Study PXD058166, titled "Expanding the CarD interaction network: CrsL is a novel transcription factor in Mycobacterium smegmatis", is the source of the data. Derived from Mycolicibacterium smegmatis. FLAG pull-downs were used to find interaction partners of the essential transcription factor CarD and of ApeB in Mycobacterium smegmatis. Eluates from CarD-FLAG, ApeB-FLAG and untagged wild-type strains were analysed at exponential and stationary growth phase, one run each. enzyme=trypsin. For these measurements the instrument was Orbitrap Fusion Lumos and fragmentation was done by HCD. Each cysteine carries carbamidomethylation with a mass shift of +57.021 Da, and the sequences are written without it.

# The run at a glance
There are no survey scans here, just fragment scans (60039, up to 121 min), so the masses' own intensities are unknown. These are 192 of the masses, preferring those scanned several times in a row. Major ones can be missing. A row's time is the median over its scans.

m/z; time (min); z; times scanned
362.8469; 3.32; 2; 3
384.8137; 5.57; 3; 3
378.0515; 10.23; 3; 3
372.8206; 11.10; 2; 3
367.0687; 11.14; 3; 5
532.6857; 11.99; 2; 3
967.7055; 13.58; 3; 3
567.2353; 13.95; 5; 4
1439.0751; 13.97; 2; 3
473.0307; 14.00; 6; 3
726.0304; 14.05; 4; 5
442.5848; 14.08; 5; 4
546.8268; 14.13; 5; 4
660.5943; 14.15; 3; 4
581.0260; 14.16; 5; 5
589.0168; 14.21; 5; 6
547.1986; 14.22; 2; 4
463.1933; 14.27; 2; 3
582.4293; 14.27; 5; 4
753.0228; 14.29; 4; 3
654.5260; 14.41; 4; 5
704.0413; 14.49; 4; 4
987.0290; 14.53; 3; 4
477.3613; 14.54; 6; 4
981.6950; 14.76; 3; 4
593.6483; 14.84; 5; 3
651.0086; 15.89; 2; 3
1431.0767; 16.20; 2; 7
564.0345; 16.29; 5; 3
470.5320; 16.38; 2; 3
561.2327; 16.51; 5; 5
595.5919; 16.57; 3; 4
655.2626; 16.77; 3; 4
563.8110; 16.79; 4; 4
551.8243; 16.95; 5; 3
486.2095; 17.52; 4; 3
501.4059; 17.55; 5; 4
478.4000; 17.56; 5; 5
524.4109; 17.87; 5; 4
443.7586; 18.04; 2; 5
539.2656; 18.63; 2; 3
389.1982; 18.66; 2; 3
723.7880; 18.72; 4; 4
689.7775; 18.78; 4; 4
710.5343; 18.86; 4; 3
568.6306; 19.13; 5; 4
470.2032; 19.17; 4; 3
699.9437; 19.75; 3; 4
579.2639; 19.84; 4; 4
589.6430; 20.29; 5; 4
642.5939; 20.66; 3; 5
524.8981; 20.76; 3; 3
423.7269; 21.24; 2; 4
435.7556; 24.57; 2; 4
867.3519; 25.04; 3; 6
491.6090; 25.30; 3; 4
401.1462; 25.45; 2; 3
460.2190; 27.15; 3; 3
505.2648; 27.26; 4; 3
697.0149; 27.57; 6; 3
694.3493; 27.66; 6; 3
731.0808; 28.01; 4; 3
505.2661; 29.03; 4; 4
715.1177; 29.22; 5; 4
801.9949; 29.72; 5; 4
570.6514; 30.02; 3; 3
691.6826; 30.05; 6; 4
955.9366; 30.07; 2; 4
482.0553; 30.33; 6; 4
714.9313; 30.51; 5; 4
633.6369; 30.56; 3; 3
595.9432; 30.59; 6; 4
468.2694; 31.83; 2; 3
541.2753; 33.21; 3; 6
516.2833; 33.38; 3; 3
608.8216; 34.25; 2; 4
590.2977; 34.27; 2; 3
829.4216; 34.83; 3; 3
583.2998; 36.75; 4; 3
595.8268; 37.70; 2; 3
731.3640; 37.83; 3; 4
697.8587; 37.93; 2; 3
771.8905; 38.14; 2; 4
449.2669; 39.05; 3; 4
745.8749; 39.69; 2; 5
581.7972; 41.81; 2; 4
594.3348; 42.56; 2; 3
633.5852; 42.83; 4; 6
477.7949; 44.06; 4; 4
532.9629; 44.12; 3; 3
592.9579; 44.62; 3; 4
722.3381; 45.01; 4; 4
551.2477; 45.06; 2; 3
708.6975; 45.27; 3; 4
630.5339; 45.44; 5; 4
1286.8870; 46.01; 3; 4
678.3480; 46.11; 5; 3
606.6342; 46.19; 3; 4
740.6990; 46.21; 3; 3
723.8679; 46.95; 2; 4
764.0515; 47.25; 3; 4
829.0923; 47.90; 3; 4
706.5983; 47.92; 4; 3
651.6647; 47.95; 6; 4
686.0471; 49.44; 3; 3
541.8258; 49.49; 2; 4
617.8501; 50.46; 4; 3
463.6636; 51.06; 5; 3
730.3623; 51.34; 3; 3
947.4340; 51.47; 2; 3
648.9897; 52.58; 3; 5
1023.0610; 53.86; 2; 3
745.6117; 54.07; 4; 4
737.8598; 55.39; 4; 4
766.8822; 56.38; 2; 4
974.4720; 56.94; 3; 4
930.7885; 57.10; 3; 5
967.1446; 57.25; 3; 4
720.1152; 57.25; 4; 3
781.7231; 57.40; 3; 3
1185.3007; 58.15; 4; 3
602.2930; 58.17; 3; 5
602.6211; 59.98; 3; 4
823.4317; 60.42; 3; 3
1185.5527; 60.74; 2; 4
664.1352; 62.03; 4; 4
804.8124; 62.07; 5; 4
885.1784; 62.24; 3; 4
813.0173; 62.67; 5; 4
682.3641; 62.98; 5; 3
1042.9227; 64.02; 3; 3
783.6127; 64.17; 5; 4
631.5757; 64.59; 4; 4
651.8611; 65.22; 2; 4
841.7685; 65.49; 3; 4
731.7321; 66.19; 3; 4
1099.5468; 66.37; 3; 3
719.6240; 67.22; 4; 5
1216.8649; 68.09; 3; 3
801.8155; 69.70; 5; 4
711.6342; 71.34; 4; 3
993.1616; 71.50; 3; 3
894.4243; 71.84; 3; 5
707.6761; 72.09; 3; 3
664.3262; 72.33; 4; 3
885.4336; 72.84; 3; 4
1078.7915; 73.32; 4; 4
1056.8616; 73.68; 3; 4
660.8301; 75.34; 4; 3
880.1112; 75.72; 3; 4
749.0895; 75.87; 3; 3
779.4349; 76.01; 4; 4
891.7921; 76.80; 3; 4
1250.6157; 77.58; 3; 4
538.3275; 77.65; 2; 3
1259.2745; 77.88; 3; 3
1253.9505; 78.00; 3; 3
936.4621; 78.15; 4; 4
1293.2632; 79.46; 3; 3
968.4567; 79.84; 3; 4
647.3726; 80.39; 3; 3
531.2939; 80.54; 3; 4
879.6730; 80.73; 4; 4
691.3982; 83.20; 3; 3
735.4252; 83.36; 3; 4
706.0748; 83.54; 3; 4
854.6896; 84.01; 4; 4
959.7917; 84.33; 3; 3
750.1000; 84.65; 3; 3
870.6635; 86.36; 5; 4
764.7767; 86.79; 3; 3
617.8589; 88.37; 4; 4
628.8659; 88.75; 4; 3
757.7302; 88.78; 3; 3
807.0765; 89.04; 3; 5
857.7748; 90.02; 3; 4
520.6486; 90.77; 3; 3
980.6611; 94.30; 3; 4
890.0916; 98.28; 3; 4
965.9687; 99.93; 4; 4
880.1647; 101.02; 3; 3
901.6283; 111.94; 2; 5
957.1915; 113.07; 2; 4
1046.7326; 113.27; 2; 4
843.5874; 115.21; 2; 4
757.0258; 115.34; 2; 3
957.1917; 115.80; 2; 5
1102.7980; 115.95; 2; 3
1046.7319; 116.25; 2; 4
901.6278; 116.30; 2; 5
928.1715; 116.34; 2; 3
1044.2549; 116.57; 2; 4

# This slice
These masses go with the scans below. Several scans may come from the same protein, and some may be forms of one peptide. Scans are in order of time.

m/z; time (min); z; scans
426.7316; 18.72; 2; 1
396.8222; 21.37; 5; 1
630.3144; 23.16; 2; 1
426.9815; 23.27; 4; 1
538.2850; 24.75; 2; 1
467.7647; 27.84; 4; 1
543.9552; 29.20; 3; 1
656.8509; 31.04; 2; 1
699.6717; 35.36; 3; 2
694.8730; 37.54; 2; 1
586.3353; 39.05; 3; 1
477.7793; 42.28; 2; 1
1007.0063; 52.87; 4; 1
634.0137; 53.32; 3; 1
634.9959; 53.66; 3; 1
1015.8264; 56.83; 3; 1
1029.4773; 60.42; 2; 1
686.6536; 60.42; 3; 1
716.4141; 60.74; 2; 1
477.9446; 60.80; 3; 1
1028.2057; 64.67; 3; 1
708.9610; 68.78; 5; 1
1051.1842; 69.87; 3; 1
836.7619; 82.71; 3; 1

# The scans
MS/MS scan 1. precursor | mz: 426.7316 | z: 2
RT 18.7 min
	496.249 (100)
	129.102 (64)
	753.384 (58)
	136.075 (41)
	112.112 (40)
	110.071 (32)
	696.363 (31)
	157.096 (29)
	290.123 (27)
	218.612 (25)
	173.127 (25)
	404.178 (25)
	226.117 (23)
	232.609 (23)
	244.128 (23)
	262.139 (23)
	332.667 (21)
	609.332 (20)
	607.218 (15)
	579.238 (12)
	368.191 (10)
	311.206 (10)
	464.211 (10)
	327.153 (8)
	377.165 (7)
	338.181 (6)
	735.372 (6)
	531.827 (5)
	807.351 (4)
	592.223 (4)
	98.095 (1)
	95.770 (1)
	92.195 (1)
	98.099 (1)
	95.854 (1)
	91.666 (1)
Identified fragments:
- y2+ +YR, 338.181
- y4+ +AS, 496.249
- y5+ +I, 609.332
- y6+ +S, 696.363
- y7+ +G, 753.384
- b2+ +VG, 157.096
- b3+ +S, 244.128
- y7-H2O+, 735.372
- y7-H2O++, 368.191
- b3-H2O+, 226.117
- a2+, 129.102
- imm(Y), 136.075
Shortlist:
- VGSIASYR, 99%
From: ESX-1 secretion system protein EccCb1 (eccCb1, A0QNJ2)

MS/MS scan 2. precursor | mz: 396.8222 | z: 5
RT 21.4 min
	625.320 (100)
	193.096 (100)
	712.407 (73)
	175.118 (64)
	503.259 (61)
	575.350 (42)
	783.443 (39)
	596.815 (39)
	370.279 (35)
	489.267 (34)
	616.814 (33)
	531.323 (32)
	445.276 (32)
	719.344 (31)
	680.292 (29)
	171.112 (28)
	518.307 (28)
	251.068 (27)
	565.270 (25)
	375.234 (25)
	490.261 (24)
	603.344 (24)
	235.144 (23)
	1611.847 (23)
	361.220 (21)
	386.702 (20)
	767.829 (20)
Identified fragments:
- y1+ +R, 175.118
- y3+ +SL, 375.234
- y5+ +SL, 575.350
- y6+ +H, 712.407
- y7+ +A, 783.443
- y9++ +GH, 489.267
- y11++ +SQ, 596.815
- y12++ +G, 625.320
- y12-NH3++, 616.814
- internal VA, 171.112
Shortlist:
- KVAVIGYGSQGHAHSLSLR, 90%
From: Ketol-acid reductoisomerase (NADP(+)) (ilvC, A0QUX8)

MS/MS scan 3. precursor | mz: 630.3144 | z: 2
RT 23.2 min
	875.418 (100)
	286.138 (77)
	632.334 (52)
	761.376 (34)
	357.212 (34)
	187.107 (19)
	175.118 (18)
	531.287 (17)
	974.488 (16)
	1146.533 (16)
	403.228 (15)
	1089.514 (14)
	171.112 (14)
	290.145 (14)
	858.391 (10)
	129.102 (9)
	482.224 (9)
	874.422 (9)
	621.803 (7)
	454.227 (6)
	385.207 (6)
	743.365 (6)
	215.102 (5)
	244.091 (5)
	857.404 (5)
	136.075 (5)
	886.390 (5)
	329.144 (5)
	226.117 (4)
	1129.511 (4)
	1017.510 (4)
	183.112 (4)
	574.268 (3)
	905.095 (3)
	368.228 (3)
Identified fragments:
- y1+ +R, 175.118
- y2+ +D, 290.145
- y3+ +I, 403.228
- y4+ +Q, 531.287
- y5+ +T, 632.334
- y6+ +E, 761.376
- y7+ +N, 875.418
- y8+ +V, 974.488
- y9+ +D, 1089.514
- y10+ +G, 1146.533
- b2+ +LG, 171.112
- b3+ +D, 286.138
- b4+ +V, 385.207
- b8+, 857.404
- y6-H2O+, 743.365
- y7-NH3+, 858.391
- y10-NH3+, 1129.511
- b5-NH3+, 482.224
- a4+, 357.212
- prec-NH3++, 621.803
- internal DV-CO, 187.107
- internal DV, 215.102
- internal NE, 244.091
- internal DVN, 329.144
Shortlist:
- LGDVNETQIDR, 99%
From: ESX-1 secretion system protein EccCb1 (eccCb1, A0QNJ2)

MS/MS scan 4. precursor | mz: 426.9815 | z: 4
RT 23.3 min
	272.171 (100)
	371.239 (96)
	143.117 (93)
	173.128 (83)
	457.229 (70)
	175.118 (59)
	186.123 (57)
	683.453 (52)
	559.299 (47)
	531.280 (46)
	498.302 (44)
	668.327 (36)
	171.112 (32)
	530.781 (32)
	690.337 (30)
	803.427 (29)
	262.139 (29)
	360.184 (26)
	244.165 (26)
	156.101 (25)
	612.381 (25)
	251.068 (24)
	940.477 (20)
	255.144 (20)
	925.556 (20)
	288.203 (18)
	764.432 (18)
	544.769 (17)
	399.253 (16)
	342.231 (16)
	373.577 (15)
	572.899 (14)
Identified fragments:
- y1+ +R, 175.118
- y2+ +P, 272.171
- y3+ +V, 371.239
- y3++, 186.123
- y5+ +MG, 559.299
- y6+ +M, 690.337
- y7+ +L, 803.427
- y8+ +H, 940.477
- b2+ +AV, 171.112
- y2-NH3+, 255.144
- a2+, 143.117
Shortlist:
- AVSLEKHHLMMGVPR, 99%
From: ESX-1 secretion system protein EccCb1 (eccCb1, A0QNJ2)

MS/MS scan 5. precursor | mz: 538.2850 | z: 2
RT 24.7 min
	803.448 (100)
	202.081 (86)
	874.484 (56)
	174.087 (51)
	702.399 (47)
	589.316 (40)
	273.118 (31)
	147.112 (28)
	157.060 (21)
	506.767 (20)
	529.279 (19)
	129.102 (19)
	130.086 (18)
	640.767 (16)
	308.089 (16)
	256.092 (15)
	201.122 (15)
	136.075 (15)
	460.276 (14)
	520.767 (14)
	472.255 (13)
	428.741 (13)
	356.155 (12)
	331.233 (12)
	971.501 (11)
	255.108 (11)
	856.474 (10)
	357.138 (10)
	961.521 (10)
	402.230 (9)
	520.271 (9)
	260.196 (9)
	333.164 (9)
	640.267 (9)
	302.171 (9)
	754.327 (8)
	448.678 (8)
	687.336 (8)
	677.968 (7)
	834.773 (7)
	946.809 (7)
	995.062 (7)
Identified fragments:
- y1+ +K, 147.112
- y2+ +I, 260.196
- y3+ +A, 331.233
- y4+ +E, 460.276
- y5+ +E, 589.316
- y6+ +L, 702.399
- y7+ +T, 803.448
- y7++, 402.230
- y8+ +A, 874.484
- y9+ +S, 961.521
- b2+ +NS, 202.081
- b3+ +A, 273.118
- y1-H2O+, 129.102
- y1-NH3+, 130.086
- y8-H2O+, 856.474
- y8-H2O++, 428.741
- y9-H2O++, 472.255
- b3-H2O+, 255.108
- b3-NH3+, 256.092
- b4-H2O+, 356.155
- b4-NH3+, 357.138
- a2+, 174.087
- prec-H2O++, 529.279
Shortlist:
- NSATLEEAIK, 99%
From: ESX-1 secretion system protein EccCb1 (eccCb1, A0QNJ2)

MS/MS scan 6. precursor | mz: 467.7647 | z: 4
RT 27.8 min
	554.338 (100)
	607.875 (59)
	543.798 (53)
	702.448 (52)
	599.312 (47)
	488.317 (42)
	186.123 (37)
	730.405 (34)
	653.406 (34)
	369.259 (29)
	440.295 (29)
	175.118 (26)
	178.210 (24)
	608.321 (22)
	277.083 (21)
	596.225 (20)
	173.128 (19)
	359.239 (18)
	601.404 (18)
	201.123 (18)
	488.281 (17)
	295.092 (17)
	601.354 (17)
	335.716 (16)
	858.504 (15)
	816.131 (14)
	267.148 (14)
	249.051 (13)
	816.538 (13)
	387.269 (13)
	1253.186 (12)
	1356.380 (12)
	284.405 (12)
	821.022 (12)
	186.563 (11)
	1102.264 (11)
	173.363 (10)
Identified fragments:
- y1+ +R, 175.118
- y3+ +AL, 359.239
- y4+ +E, 488.281
- y6+ +EL, 730.405
- y7+ +K, 858.504
- y10++ +GGN, 543.798
- y11++ +E, 608.321
- b3+ +RLV, 369.259
- b4+ +A, 440.295
- b5+ +N, 554.338
- b6+ +V, 653.406
- y11-H2O++, 599.312
Shortlist:
- RLVANVEGGNKELEALR, 99%
From: Ketol-acid reductoisomerase (NADP(+)) (ilvC, A0QUX8)

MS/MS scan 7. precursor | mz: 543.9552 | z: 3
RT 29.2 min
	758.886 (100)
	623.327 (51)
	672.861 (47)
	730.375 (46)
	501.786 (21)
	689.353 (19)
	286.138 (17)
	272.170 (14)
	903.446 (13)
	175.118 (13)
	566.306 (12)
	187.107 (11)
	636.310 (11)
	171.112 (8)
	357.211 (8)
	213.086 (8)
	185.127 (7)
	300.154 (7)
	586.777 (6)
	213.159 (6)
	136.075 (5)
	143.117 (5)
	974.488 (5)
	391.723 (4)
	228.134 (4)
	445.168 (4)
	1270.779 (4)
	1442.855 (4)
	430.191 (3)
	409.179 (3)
Compared with scan 3, this peptide measures about 370.23 Da heavier. The peaks in common include that scan's b2+, b3+ and y1+.
Identified fragments:
- y1+ +R, 175.118
- y8++, 501.786
- y9++ +E, 566.306
- y10++ +N, 623.327
- y11++ +V, 672.861
- y12++ +D, 730.375
- y13++ +G, 758.886
- b2+ +LG, 171.112
- b3+ +D, 286.138
- a2+, 143.117
Shortlist:
- LGDVNETQIDRITR, 99%
From: ESX-1 secretion system protein EccCb1 (eccCb1, A0QNJ2)
Looks chimeric with: LADVADTLNR/2 at m/z 544.29, with b2+ 185.127, b3+ 300.154, y6+ 689.353, y8+ 903.446, y9+ 974.488

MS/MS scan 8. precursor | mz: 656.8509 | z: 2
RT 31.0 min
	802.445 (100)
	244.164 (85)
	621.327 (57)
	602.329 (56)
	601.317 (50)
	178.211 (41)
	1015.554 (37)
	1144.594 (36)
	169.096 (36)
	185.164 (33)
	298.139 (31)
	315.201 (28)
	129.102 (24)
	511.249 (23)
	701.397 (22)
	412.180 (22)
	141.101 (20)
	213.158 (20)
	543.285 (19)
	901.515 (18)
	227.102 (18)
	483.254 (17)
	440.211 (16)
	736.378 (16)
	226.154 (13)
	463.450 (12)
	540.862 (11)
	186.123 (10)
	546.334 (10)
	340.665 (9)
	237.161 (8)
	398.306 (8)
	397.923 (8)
Identified fragments:
- y2+ +PK, 244.164
- y3+ +A, 315.201
- y6+ +GMV, 602.329
- y7+ +V, 701.397
- y8+ +T, 802.445
- y9+ +V, 901.515
- y10+ +N, 1015.554
- y11+ +E, 1144.594
- y12++ +P, 621.327
- b2+ +AP, 169.096
- b3+ +E, 298.139
- b4+ +N, 412.180
- b5+ +V, 511.249
- y1-H2O+, 129.102
- y2-H2O+, 226.154
- a2+, 141.101
- a5+, 483.254
- internal PE, 227.102
- internal PENV, 440.211
Shortlist:
- APENVTVGMVAPK, 99%
From: Ketol-acid reductoisomerase (NADP(+)) (ilvC, A0QUX8)

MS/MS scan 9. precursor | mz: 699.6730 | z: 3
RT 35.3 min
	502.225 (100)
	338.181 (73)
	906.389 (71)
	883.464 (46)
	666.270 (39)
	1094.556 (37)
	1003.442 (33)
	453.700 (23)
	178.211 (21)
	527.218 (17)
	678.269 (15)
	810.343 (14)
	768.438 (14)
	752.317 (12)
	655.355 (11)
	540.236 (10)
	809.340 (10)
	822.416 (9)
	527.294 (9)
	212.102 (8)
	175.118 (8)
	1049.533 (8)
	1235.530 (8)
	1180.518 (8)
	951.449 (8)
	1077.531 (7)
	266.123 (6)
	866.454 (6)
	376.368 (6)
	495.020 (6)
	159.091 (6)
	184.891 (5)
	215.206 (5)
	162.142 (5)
Identified fragments:
- y1+ +R, 175.118
- y2+ +Y, 338.181
- y4+ +SD, 540.236
- y6+ +PD, 752.317
- y7+ +G, 809.340
- y8+ +P, 906.389
- y8++, 453.700
- y9+ +P, 1003.442
- y9++, 502.225
- b4+, 527.294
- b5+ +Q, 655.355
- b6+ +L, 768.438
- b7+ +D, 883.464
- b9+ +PN, 1094.556
- b9-NH3+, 1077.531
- internal PN, 212.102
- internal HQ, 266.123
Shortlist:
- IYLHQLDPNPPGPDSDYR, 99%
From: ESX-1 secretion system protein EccCb1 (eccCb1, A0QNJ2)

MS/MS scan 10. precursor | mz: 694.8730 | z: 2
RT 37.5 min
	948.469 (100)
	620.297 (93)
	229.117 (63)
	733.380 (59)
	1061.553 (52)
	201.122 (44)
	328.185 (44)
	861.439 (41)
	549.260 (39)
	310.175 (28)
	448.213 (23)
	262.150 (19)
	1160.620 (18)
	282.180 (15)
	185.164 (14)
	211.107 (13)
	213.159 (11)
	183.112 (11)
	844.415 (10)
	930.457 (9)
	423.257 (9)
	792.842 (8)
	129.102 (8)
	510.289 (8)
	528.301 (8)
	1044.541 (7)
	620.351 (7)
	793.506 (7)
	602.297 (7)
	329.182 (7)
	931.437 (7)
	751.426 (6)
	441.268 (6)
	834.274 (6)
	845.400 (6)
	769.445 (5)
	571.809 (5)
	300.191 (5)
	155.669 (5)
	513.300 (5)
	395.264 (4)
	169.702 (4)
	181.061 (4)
Identified fragments:
- y2+ +SR, 262.150
- y4+ +GE, 448.213
- y5+ +T, 549.260
- y6+ +A, 620.297
- y7+ +L, 733.380
- y8+ +Q, 861.439
- y9+ +S, 948.469
- y10+ +L, 1061.553
- y11+ +V, 1160.620
- b2+ +EV, 229.117
- b3+ +V, 328.185
- b4+ +L, 441.268
- b5+ +S, 528.301
- b7+ +QL, 769.445
- y8-NH3+, 844.415
- y9-H2O+, 930.457
- y9-NH3+, 931.437
- y11-H2O++, 571.809
- b2-H2O+, 211.107
- b3-H2O+, 310.175
- b4-H2O+, 423.257
- b5-H2O+, 510.289
- b7-H2O+, 751.426
- a2+, 201.122
- a3+, 300.191
- internal VL-CO, 185.164
- internal VL, 213.159
- internal LSQ, 329.182
Shortlist:
- EVVLSQLATGESR, 99%
From: ESX-1 secretion system protein EccCb1 (eccCb1, A0QNJ2)

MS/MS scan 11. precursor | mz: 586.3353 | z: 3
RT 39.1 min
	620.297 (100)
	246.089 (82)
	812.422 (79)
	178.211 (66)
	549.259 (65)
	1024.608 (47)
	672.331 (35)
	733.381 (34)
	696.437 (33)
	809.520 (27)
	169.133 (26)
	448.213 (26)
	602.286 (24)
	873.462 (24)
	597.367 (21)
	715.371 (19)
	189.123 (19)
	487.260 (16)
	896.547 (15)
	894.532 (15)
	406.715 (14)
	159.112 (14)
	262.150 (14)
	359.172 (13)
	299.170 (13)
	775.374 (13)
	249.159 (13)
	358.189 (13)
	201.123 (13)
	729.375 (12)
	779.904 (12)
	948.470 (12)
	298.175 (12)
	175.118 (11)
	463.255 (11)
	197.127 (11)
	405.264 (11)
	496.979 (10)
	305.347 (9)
Relative to scan 10, this peptide measures about 368.25 Da heavier. Shared peaks include that scan's y2+, y4+, y5+, y6+, y7+ and y9+. Shifted by that mass: scan 10's b2+ to 597.367 (b5+ here), b3+ to 696.437 (b6+ here), b4+ to 809.520 (b7+ here), b5+ to 896.547 (b8+ here).
Identified fragments:
- y1+ +R, 175.118
- y2+ +S, 262.150
- y4+ +GE, 448.213
- y5+ +T, 549.259
- y6+ +A, 620.297
- y7+ +L, 733.381
- y9+ +SQ, 948.470
- b5+, 597.367
- b6+ +V, 696.437
- b7+ +L, 809.520
- b7++, 405.264
- b8+ +S, 896.547
- b9+ +Q, 1024.608
- y6-H2O+, 602.286
- y7-H2O+, 715.371
- y7-H2O++, 358.189
- internal LS, 201.123
Shortlist:
- VLREVVLSQLATGESR, 99%
From: ESX-1 secretion system protein EccCb1 (eccCb1, A0QNJ2)

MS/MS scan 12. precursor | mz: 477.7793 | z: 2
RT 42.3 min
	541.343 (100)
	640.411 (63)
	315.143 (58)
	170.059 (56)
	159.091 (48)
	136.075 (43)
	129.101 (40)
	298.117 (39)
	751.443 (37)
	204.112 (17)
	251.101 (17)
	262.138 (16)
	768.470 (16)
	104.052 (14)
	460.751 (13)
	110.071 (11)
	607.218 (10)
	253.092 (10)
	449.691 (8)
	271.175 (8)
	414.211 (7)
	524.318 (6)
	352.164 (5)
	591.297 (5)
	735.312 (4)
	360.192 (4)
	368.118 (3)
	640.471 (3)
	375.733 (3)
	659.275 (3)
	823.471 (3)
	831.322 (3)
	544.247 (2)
Identified fragments:
- y5+, 541.343
- y5++, 271.175
- y6+ +V, 640.411
- y7+ +Q, 768.470
- b2+ +WQ, 315.143
- b3+ +V, 414.211
- y5-NH3+, 524.318
- y7-NH3+, 751.443
- b2-NH3+, 298.117
- imm(W), 159.091
Shortlist:
- WQVPLGVR, 90%
From: ESX-1 secretion system protein EccCb1 (eccCb1, A0QNJ2)

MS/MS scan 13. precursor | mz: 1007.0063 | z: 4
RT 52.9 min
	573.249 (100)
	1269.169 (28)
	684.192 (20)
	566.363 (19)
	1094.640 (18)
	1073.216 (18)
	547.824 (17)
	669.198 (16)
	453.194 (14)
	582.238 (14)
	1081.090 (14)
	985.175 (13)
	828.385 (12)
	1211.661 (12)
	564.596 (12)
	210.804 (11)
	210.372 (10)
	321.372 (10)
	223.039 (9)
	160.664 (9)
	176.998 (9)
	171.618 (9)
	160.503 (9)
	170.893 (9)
Identified fragments:
- y6+, 573.249
- b10+, 1094.640
- b10++, 547.824
- b23++, 1211.661
- b24++ +D, 1269.169
- b30+++, 1073.216
- internal PPEE, 453.194
- internal PPEEE, 582.238
Shortlist:
- KRPPGQAFLVGPDGKEVIQAAYVDPPEEEVFSPPSEGS picked at isotope +1, 60%
From: ESX-1 secretion system protein EccCb1 (eccCb1, A0QNJ2), if the peptide is right

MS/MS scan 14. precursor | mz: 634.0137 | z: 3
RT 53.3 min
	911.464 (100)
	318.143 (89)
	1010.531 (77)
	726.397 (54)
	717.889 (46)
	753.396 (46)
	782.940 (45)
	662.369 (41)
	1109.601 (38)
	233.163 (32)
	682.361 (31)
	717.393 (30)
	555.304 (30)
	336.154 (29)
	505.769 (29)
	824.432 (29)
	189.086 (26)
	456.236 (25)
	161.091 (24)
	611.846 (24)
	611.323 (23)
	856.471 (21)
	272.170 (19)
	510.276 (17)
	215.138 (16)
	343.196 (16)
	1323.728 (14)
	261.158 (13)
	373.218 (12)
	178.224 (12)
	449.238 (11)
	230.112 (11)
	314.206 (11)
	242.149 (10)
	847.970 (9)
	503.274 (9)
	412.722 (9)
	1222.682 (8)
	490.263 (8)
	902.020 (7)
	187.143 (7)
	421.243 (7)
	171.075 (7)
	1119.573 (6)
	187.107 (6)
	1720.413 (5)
Identified fragments:
- y2+ +PR, 272.170
- y3+ +T, 373.218
- y4+ +H, 510.276
- y5+ +T, 611.323
- y6+ +A, 682.361
- y7+ +A, 753.396
- y8+ +A, 824.432
- y8++, 412.722
- y9+ +S, 911.464
- y9++, 456.236
- y10+ +V, 1010.531
- y10++, 505.769
- y11+ +V, 1109.601
- y11++, 555.304
- y12+ +L, 1222.682
- y12++, 611.846
- y13+ +T, 1323.728
- y13++, 662.369
- y14++ +Q, 726.397
- y15++ +L, 782.940
- y16++ +F, 856.471
- b2+ +ST, 189.086
- b3+ +F, 336.154
- b4+ +L, 449.238
- y14-H2O++, 717.393
- y14-NH3++, 717.889
- b2-H2O+, 171.075
- b3-H2O+, 318.143
- a2+, 161.091
- a4+, 421.243
- internal VS, 187.107
- internal TL-CO, 187.143
- internal TL, 215.138
- internal QT, 230.112
- internal FL-CO, 233.163
- internal LQ, 242.149
- internal FL, 261.158
- internal TLV, 314.206
- internal LQT, 343.196
- internal TFLQ, 490.263
Shortlist:
- STFLQTLVVSAAATHTPR, 99%
From: ESX-1 secretion system protein EccCb1 (eccCb1, A0QNJ2)

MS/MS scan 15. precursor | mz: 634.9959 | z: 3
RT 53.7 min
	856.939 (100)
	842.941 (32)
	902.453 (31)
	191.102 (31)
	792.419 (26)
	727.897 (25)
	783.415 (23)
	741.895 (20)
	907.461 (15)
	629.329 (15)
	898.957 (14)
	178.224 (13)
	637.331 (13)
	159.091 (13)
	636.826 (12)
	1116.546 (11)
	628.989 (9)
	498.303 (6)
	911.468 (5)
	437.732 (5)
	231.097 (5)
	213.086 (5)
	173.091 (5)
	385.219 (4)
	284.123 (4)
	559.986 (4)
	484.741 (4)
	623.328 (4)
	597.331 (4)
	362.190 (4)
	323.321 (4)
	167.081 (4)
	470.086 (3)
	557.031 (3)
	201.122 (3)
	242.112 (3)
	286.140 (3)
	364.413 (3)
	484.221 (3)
Identified fragments:
- y2+ +TA, 191.102
- b3+ +LRD, 385.219
- b4+ +L, 498.303
- b7+ +MSW, 902.453
- b9+ +VD, 1116.546
- b10++ +R, 636.826
- b12++ +PI, 741.895
- b13++ +T, 792.419
- b14++ +E, 856.939
- b15++ +T, 907.461
- y2-H2O+, 173.091
- b13-H2O++, 783.415
- b15-NH3++, 898.957
- prec-H2O+++, 628.989
- internal TE-H2O, 213.086
- internal TE, 231.097
- imm(W), 159.091
- prec-H2O+++ 13C, 629.329
- b10++ 13C, 637.331
Shortlist:
- LRDLMSWVDRPITETA, 99%
From: Ketol-acid reductoisomerase (NADP(+)) (ilvC, A0QUX8)

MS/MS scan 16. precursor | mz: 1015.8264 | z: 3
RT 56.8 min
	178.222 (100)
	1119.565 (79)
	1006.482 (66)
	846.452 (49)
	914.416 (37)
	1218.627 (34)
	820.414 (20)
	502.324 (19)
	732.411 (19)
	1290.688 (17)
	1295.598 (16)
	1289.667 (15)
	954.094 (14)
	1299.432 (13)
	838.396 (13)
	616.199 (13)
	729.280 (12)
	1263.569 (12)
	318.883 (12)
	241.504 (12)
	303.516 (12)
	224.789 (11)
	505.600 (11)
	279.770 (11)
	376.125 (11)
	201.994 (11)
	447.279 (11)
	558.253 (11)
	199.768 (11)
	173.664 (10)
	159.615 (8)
Identified fragments:
- y4+, 502.324
- y6+ +TE, 732.411
- y8+ +GG, 846.452
- y9+ +C, 1006.482
- y10+ +L, 1119.565
- y11+ +V, 1218.627
- y12+ +A, 1289.667
- b11+, 1295.598
- b16++, 914.416
- b23-H2O++, 1263.569
- internal CGGT, 376.125
Shortlist:
- TTFKEETETDLFGEQAVLCGGTEELIK, 90%
From: Ketol-acid reductoisomerase (NADP(+)) (ilvC, A0QUX8)

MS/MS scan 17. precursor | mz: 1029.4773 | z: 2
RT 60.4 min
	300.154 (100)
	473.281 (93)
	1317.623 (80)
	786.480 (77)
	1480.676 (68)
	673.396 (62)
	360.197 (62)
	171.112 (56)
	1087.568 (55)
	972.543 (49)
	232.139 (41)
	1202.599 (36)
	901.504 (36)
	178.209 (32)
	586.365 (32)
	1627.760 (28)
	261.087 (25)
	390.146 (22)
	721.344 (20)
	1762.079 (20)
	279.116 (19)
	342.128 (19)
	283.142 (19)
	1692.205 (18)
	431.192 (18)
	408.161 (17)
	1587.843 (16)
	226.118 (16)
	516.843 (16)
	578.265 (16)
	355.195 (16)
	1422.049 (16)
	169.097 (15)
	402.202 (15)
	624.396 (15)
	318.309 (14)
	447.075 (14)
Identified fragments:
- y2+ +GR, 232.139
- y3+ +Q, 360.197
- y4+ +I, 473.281
- y5+ +I, 586.365
- y6+ +S, 673.396
- y7+ +L, 786.480
- y8+ +D, 901.504
- y9+ +A, 972.543
- y10+ +D, 1087.568
- y11+ +D, 1202.599
- y12+ +D, 1317.623
- y13+ +Y, 1480.676
- y14+ +F, 1627.760
- b2+ +AV, 171.112
- b3+ +E, 300.154
- b4+ +M, 431.192
- b5+ +F, 578.265
- internal EM, 261.087
- internal MF, 279.116
Shortlist:
- AVEMFYDDDADLSIIQGR, 99%
From: Ketol-acid reductoisomerase (NADP(+)) (ilvC, A0QUX8)

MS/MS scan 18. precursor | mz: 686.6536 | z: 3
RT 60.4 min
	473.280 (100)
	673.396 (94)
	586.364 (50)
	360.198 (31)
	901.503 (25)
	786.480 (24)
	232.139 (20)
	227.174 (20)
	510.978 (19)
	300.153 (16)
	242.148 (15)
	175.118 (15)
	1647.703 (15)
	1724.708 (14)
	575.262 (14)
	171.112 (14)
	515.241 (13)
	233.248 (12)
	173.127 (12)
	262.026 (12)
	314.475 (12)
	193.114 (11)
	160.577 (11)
Same neutral mass as scan 17, in a different charge state and at about the same time. Shared peaks include scan 17's b3+, y2+, y3+, y4+, y5+, y6+, y7+ and y8+.
Identified fragments:
- y1+ +R, 175.118
- y2+ +G, 232.139
- y3+ +Q, 360.198
- y4+ +I, 473.280
- y5+ +I, 586.364
- y6+ +S, 673.396
- y7+ +L, 786.480
- y8+ +D, 901.503
- b2+ +AV, 171.112
- b3+ +E, 300.153
- internal II, 227.174
- internal IQ, 242.148
Shortlist:
- AVEMFYDDDADLSIIQGR, 99%
From: Ketol-acid reductoisomerase (NADP(+)) (ilvC, A0QUX8)

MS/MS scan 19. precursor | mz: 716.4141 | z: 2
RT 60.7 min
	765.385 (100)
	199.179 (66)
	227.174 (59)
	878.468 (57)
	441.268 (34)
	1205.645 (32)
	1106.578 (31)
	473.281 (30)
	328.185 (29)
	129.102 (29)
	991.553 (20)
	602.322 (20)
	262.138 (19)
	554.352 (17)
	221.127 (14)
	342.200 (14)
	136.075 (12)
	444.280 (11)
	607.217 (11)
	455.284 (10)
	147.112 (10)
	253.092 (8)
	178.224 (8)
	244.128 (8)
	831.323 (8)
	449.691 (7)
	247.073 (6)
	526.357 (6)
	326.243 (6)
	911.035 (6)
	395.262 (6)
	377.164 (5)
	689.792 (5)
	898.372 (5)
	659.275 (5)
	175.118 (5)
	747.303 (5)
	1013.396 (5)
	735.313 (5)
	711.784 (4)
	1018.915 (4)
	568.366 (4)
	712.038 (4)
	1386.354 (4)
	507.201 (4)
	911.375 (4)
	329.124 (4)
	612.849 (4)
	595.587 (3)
Identified fragments:
- y1+ +R, 175.118
- y5+, 473.281
- y6+ +E, 602.322
- y7+ +Y, 765.385
- y8+ +I, 878.468
- y9+ +L, 991.553
- y10+ +D, 1106.578
- y11+ +V, 1205.645
- b2+ +LI, 227.174
- b3+ +V, 326.243
- b4+ +D, 441.268
- b5+ +L, 554.352
- a2+, 199.179
- a5+, 526.357
- internal IVD, 328.185
- internal DLI, 342.200
- imm(Y), 136.075
Shortlist:
- LIVDLIYEGGIAR, 99%
From: Ketol-acid reductoisomerase (NADP(+)) (ilvC, A0QUX8)

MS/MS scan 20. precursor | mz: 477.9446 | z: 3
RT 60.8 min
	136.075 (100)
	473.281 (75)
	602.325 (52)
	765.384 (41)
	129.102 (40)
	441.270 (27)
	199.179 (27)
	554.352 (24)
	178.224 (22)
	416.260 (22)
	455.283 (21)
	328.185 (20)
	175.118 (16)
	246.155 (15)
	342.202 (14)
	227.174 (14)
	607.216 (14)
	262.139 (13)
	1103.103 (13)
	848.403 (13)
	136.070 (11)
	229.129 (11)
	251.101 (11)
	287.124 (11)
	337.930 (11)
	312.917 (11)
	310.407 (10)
Same neutral mass as scan 19, at another charge and at about the same time. The peaks in common include that scan's b2+, b4+, b5+, y1+, y5+, y6+ and y7+.
Identified fragments:
- y1+ +R, 175.118
- y2+ +A, 246.155
- y4+ +GI, 416.260
- y5+ +G, 473.281
- y6+ +E, 602.325
- y7+ +Y, 765.384
- b2+ +LI, 227.174
- b4+ +VD, 441.270
- b5+ +L, 554.352
- y2-NH3+, 229.129
- a2+, 199.179
- internal IVD, 328.185
- internal DLI, 342.202
- imm(Y), 136.075
Shortlist:
- LIVDLIYEGGIAR, 99%
From: Ketol-acid reductoisomerase (NADP(+)) (ilvC, A0QUX8)

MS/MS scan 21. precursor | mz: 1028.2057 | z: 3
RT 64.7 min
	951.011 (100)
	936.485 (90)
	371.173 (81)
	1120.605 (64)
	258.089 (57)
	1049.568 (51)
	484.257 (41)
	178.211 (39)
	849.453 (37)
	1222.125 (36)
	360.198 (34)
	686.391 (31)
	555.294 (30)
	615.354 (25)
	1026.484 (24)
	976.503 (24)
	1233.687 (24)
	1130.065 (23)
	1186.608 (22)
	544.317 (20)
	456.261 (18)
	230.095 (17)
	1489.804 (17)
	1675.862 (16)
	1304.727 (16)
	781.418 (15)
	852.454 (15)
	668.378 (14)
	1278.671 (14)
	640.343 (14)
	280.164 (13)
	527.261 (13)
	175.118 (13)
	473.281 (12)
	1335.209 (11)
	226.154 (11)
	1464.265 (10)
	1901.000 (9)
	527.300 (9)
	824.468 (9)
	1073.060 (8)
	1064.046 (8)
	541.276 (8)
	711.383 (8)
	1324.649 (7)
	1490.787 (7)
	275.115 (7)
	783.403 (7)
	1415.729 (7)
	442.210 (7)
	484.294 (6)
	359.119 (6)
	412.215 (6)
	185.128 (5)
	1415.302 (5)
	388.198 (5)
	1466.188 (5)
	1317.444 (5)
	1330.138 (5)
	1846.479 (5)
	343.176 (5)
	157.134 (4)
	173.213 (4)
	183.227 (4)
Identified fragments:
- y1+ +R, 175.118
- y4+ +GGA, 360.198
- y5+ +I, 473.281
- y6+ +A, 544.317
- y7+ +A, 615.354
- y8+ +A, 686.391
- y9+ +Y, 849.453
- y10+ +S, 936.485
- y11+ +L, 1049.568
- y12+ +A, 1120.605
- y13+ +L, 1233.687
- y14+ +A, 1304.727
- y16+ +GQ, 1489.804
- y18+ +GE, 1675.862
- y20+ +PK, 1901.000
- y20++, 951.011
- y23++ +DQD, 1130.065
- y24++ +I, 1186.608
- y25++ +A, 1222.125
- y26++ +I, 1278.671
- y27++ +L, 1335.209
- b5+, 527.261
- b6+ +I, 640.343
- b7+ +A, 711.383
- b8+ +I, 824.468
- y22-NH3++, 1064.046
- a3+, 226.154
- internal IA-CO, 157.134
- internal IA, 185.128
- internal PC-CO, 230.095
- internal PC, 258.089
- internal DQD, 359.119
- internal PCL, 371.173
- internal PKGE, 412.215
- internal PCLI, 484.257
- internal PCLIA, 555.294
- internal PCLIAI, 668.378
Shortlist:
- GVPCLIAIDQDPKGEGQALALSYAAAIGGAR, 99%
From: Ketol-acid reductoisomerase (NADP(+)) (ilvC, A0QUX8)

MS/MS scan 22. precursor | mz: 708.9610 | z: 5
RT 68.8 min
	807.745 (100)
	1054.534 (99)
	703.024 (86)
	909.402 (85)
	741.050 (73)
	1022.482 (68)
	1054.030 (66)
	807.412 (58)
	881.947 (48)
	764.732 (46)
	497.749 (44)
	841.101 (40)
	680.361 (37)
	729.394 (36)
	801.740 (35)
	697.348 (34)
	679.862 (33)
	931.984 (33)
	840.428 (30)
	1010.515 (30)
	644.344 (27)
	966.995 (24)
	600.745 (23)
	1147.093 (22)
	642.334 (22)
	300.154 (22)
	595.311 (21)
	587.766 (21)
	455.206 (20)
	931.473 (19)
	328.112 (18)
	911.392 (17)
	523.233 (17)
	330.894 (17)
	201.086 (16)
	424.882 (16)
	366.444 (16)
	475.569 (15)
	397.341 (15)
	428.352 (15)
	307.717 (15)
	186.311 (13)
Identified fragments:
- y12++, 697.348
- y15++ +QQI, 881.947
- y16++ +V, 931.473
- y17++ +A, 966.995
- y18++ +S, 1010.515
- y19++ +S, 1054.030
- y19+++, 703.024
- y22+++ +EAI, 807.412
- b9+, 909.402
- b9++, 455.206
- b10+ +I, 1022.482
- y10-H2O++, 595.311
- internal VEA, 300.154
- y22+++ 13C, 807.745
- y19++ 13C, 1054.534
Shortlist:
- LDGVHSADNIVEAISSAVQQIADRHTDQAPQVR, 90%
From: ESX-1 secretion system protein EccCb1 (eccCb1, A0QNJ2)

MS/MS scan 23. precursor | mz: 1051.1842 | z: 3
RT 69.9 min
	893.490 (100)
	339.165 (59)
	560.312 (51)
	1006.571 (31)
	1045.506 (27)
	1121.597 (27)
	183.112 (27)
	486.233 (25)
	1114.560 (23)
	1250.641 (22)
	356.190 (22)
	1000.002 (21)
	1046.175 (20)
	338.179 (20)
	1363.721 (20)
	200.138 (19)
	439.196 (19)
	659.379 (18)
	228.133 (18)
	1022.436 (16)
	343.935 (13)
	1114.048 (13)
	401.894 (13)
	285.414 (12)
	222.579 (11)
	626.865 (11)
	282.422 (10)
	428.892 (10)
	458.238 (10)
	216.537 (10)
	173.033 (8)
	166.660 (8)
Identified fragments:
- y6+, 560.312
- y7+ +V, 659.379
- y9+ +PH, 893.490
- y10+ +L, 1006.571
- y11+ +D, 1121.597
- y12+ +E, 1250.641
- y13+ +L, 1363.721
- y20++, 1000.002
- y22++ +DL, 1114.048
- b2+ +QV, 228.133
- b3+ +Q, 356.190
- b3-H2O+, 338.179
- b3-NH3+, 339.165
- b4-NH3+, 486.233
- b8-H2O+, 1022.436
- a2+, 200.138
- prec-NH3+++, 1045.506
- internal QFY, 439.196
Shortlist:
- QVQFYCVDLGGGGLMYLEDLPHVGGVATR, 90%
From: ESX-1 secretion system protein EccCb1 (eccCb1, A0QNJ2)

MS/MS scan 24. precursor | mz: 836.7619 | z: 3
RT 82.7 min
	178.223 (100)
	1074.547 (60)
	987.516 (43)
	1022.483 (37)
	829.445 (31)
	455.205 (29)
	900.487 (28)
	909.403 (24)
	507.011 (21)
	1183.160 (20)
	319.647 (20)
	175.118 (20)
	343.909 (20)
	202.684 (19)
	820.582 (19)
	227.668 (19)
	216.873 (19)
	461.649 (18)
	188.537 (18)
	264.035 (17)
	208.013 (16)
Relative to scan 22, the neutral mass is about 1032.50 Da lighter. Recurring here: scan 22's b9+, b9++ and b10+.
Identified fragments:
- y1+ +R, 175.118
- y7+, 829.445
- y8+ +A, 900.487
- y9+ +S, 987.516
- y10+ +S, 1074.547
- b9+, 909.403
- b9++, 455.205
- b10+ +I, 1022.483
Shortlist:
- LDGVHSADNIVEAISSAVQQIADR, 90%
From: ESX-1 secretion system protein EccCb1 (eccCb1, A0QNJ2)

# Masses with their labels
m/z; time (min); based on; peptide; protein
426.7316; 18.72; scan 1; VGSIASYR; eccCb1
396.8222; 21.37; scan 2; KVAVIGYGSQGHAHSLSLR; ilvC
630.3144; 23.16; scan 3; LGDVNETQIDR; eccCb1
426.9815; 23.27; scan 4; AVSLEKHHLMMGVPR; eccCb1
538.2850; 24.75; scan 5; NSATLEEAIK; eccCb1
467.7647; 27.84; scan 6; RLVANVEGGNKELEALR; ilvC
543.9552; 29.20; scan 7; LGDVNETQIDRITR; eccCb1
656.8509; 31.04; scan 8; APENVTVGMVAPK; ilvC
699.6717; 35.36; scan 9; IYLHQLDPNPPGPDSDYR; eccCb1
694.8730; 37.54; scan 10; EVVLSQLATGESR; eccCb1
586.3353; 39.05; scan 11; VLREVVLSQLATGESR; eccCb1
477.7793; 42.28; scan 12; WQVPLGVR; eccCb1
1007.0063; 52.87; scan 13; KRPPGQAFLVGPDGKEVIQAAYVDPPEEEVFSPPSEGS picked at isotope +1 (uncertain); eccCb1, if the peptide is right
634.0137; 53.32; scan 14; STFLQTLVVSAAATHTPR; eccCb1
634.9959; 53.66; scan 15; LRDLMSWVDRPITETA; ilvC
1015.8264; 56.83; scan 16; TTFKEETETDLFGEQAVLCGGTEELIK; ilvC
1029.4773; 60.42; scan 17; AVEMFYDDDADLSIIQGR; ilvC
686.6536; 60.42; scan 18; AVEMFYDDDADLSIIQGR; ilvC
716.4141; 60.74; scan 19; LIVDLIYEGGIAR; ilvC
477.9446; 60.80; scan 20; LIVDLIYEGGIAR; ilvC
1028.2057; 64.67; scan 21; GVPCLIAIDQDPKGEGQALALSYAAAIGGAR; ilvC
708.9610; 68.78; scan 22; LDGVHSADNIVEAISSAVQQIADRHTDQAPQVR; eccCb1
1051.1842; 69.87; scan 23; QVQFYCVDLGGGGLMYLEDLPHVGGVATR; eccCb1
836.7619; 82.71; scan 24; LDGVHSADNIVEAISSAVQQIADR; eccCb1

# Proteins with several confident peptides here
- Scans 1, 3, 4, 5, 7, 9, 10, 11, 12, 14, 22, 23 and 24: 13 peptides of ESX-1 secretion system protein EccCb1 (eccCb1, A0QNJ2). These scans cover residues 9-24, 92-138, 167-174, 253-266, 276-323, 329-346, 349-356 and 432-441 of its 593 residues. Scan 13 may belong here too.
- Scans 2, 6, 8, 15, 16, 17, 18, 19, 20 and 21: 8 peptides of Ketol-acid reductoisomerase (NADP(+)) (ilvC, A0QUX8). These scans cover residues 2-38, 120-132, 147-177, 183-209, 235-247, 291-307 and 322-337 of its 337 residues.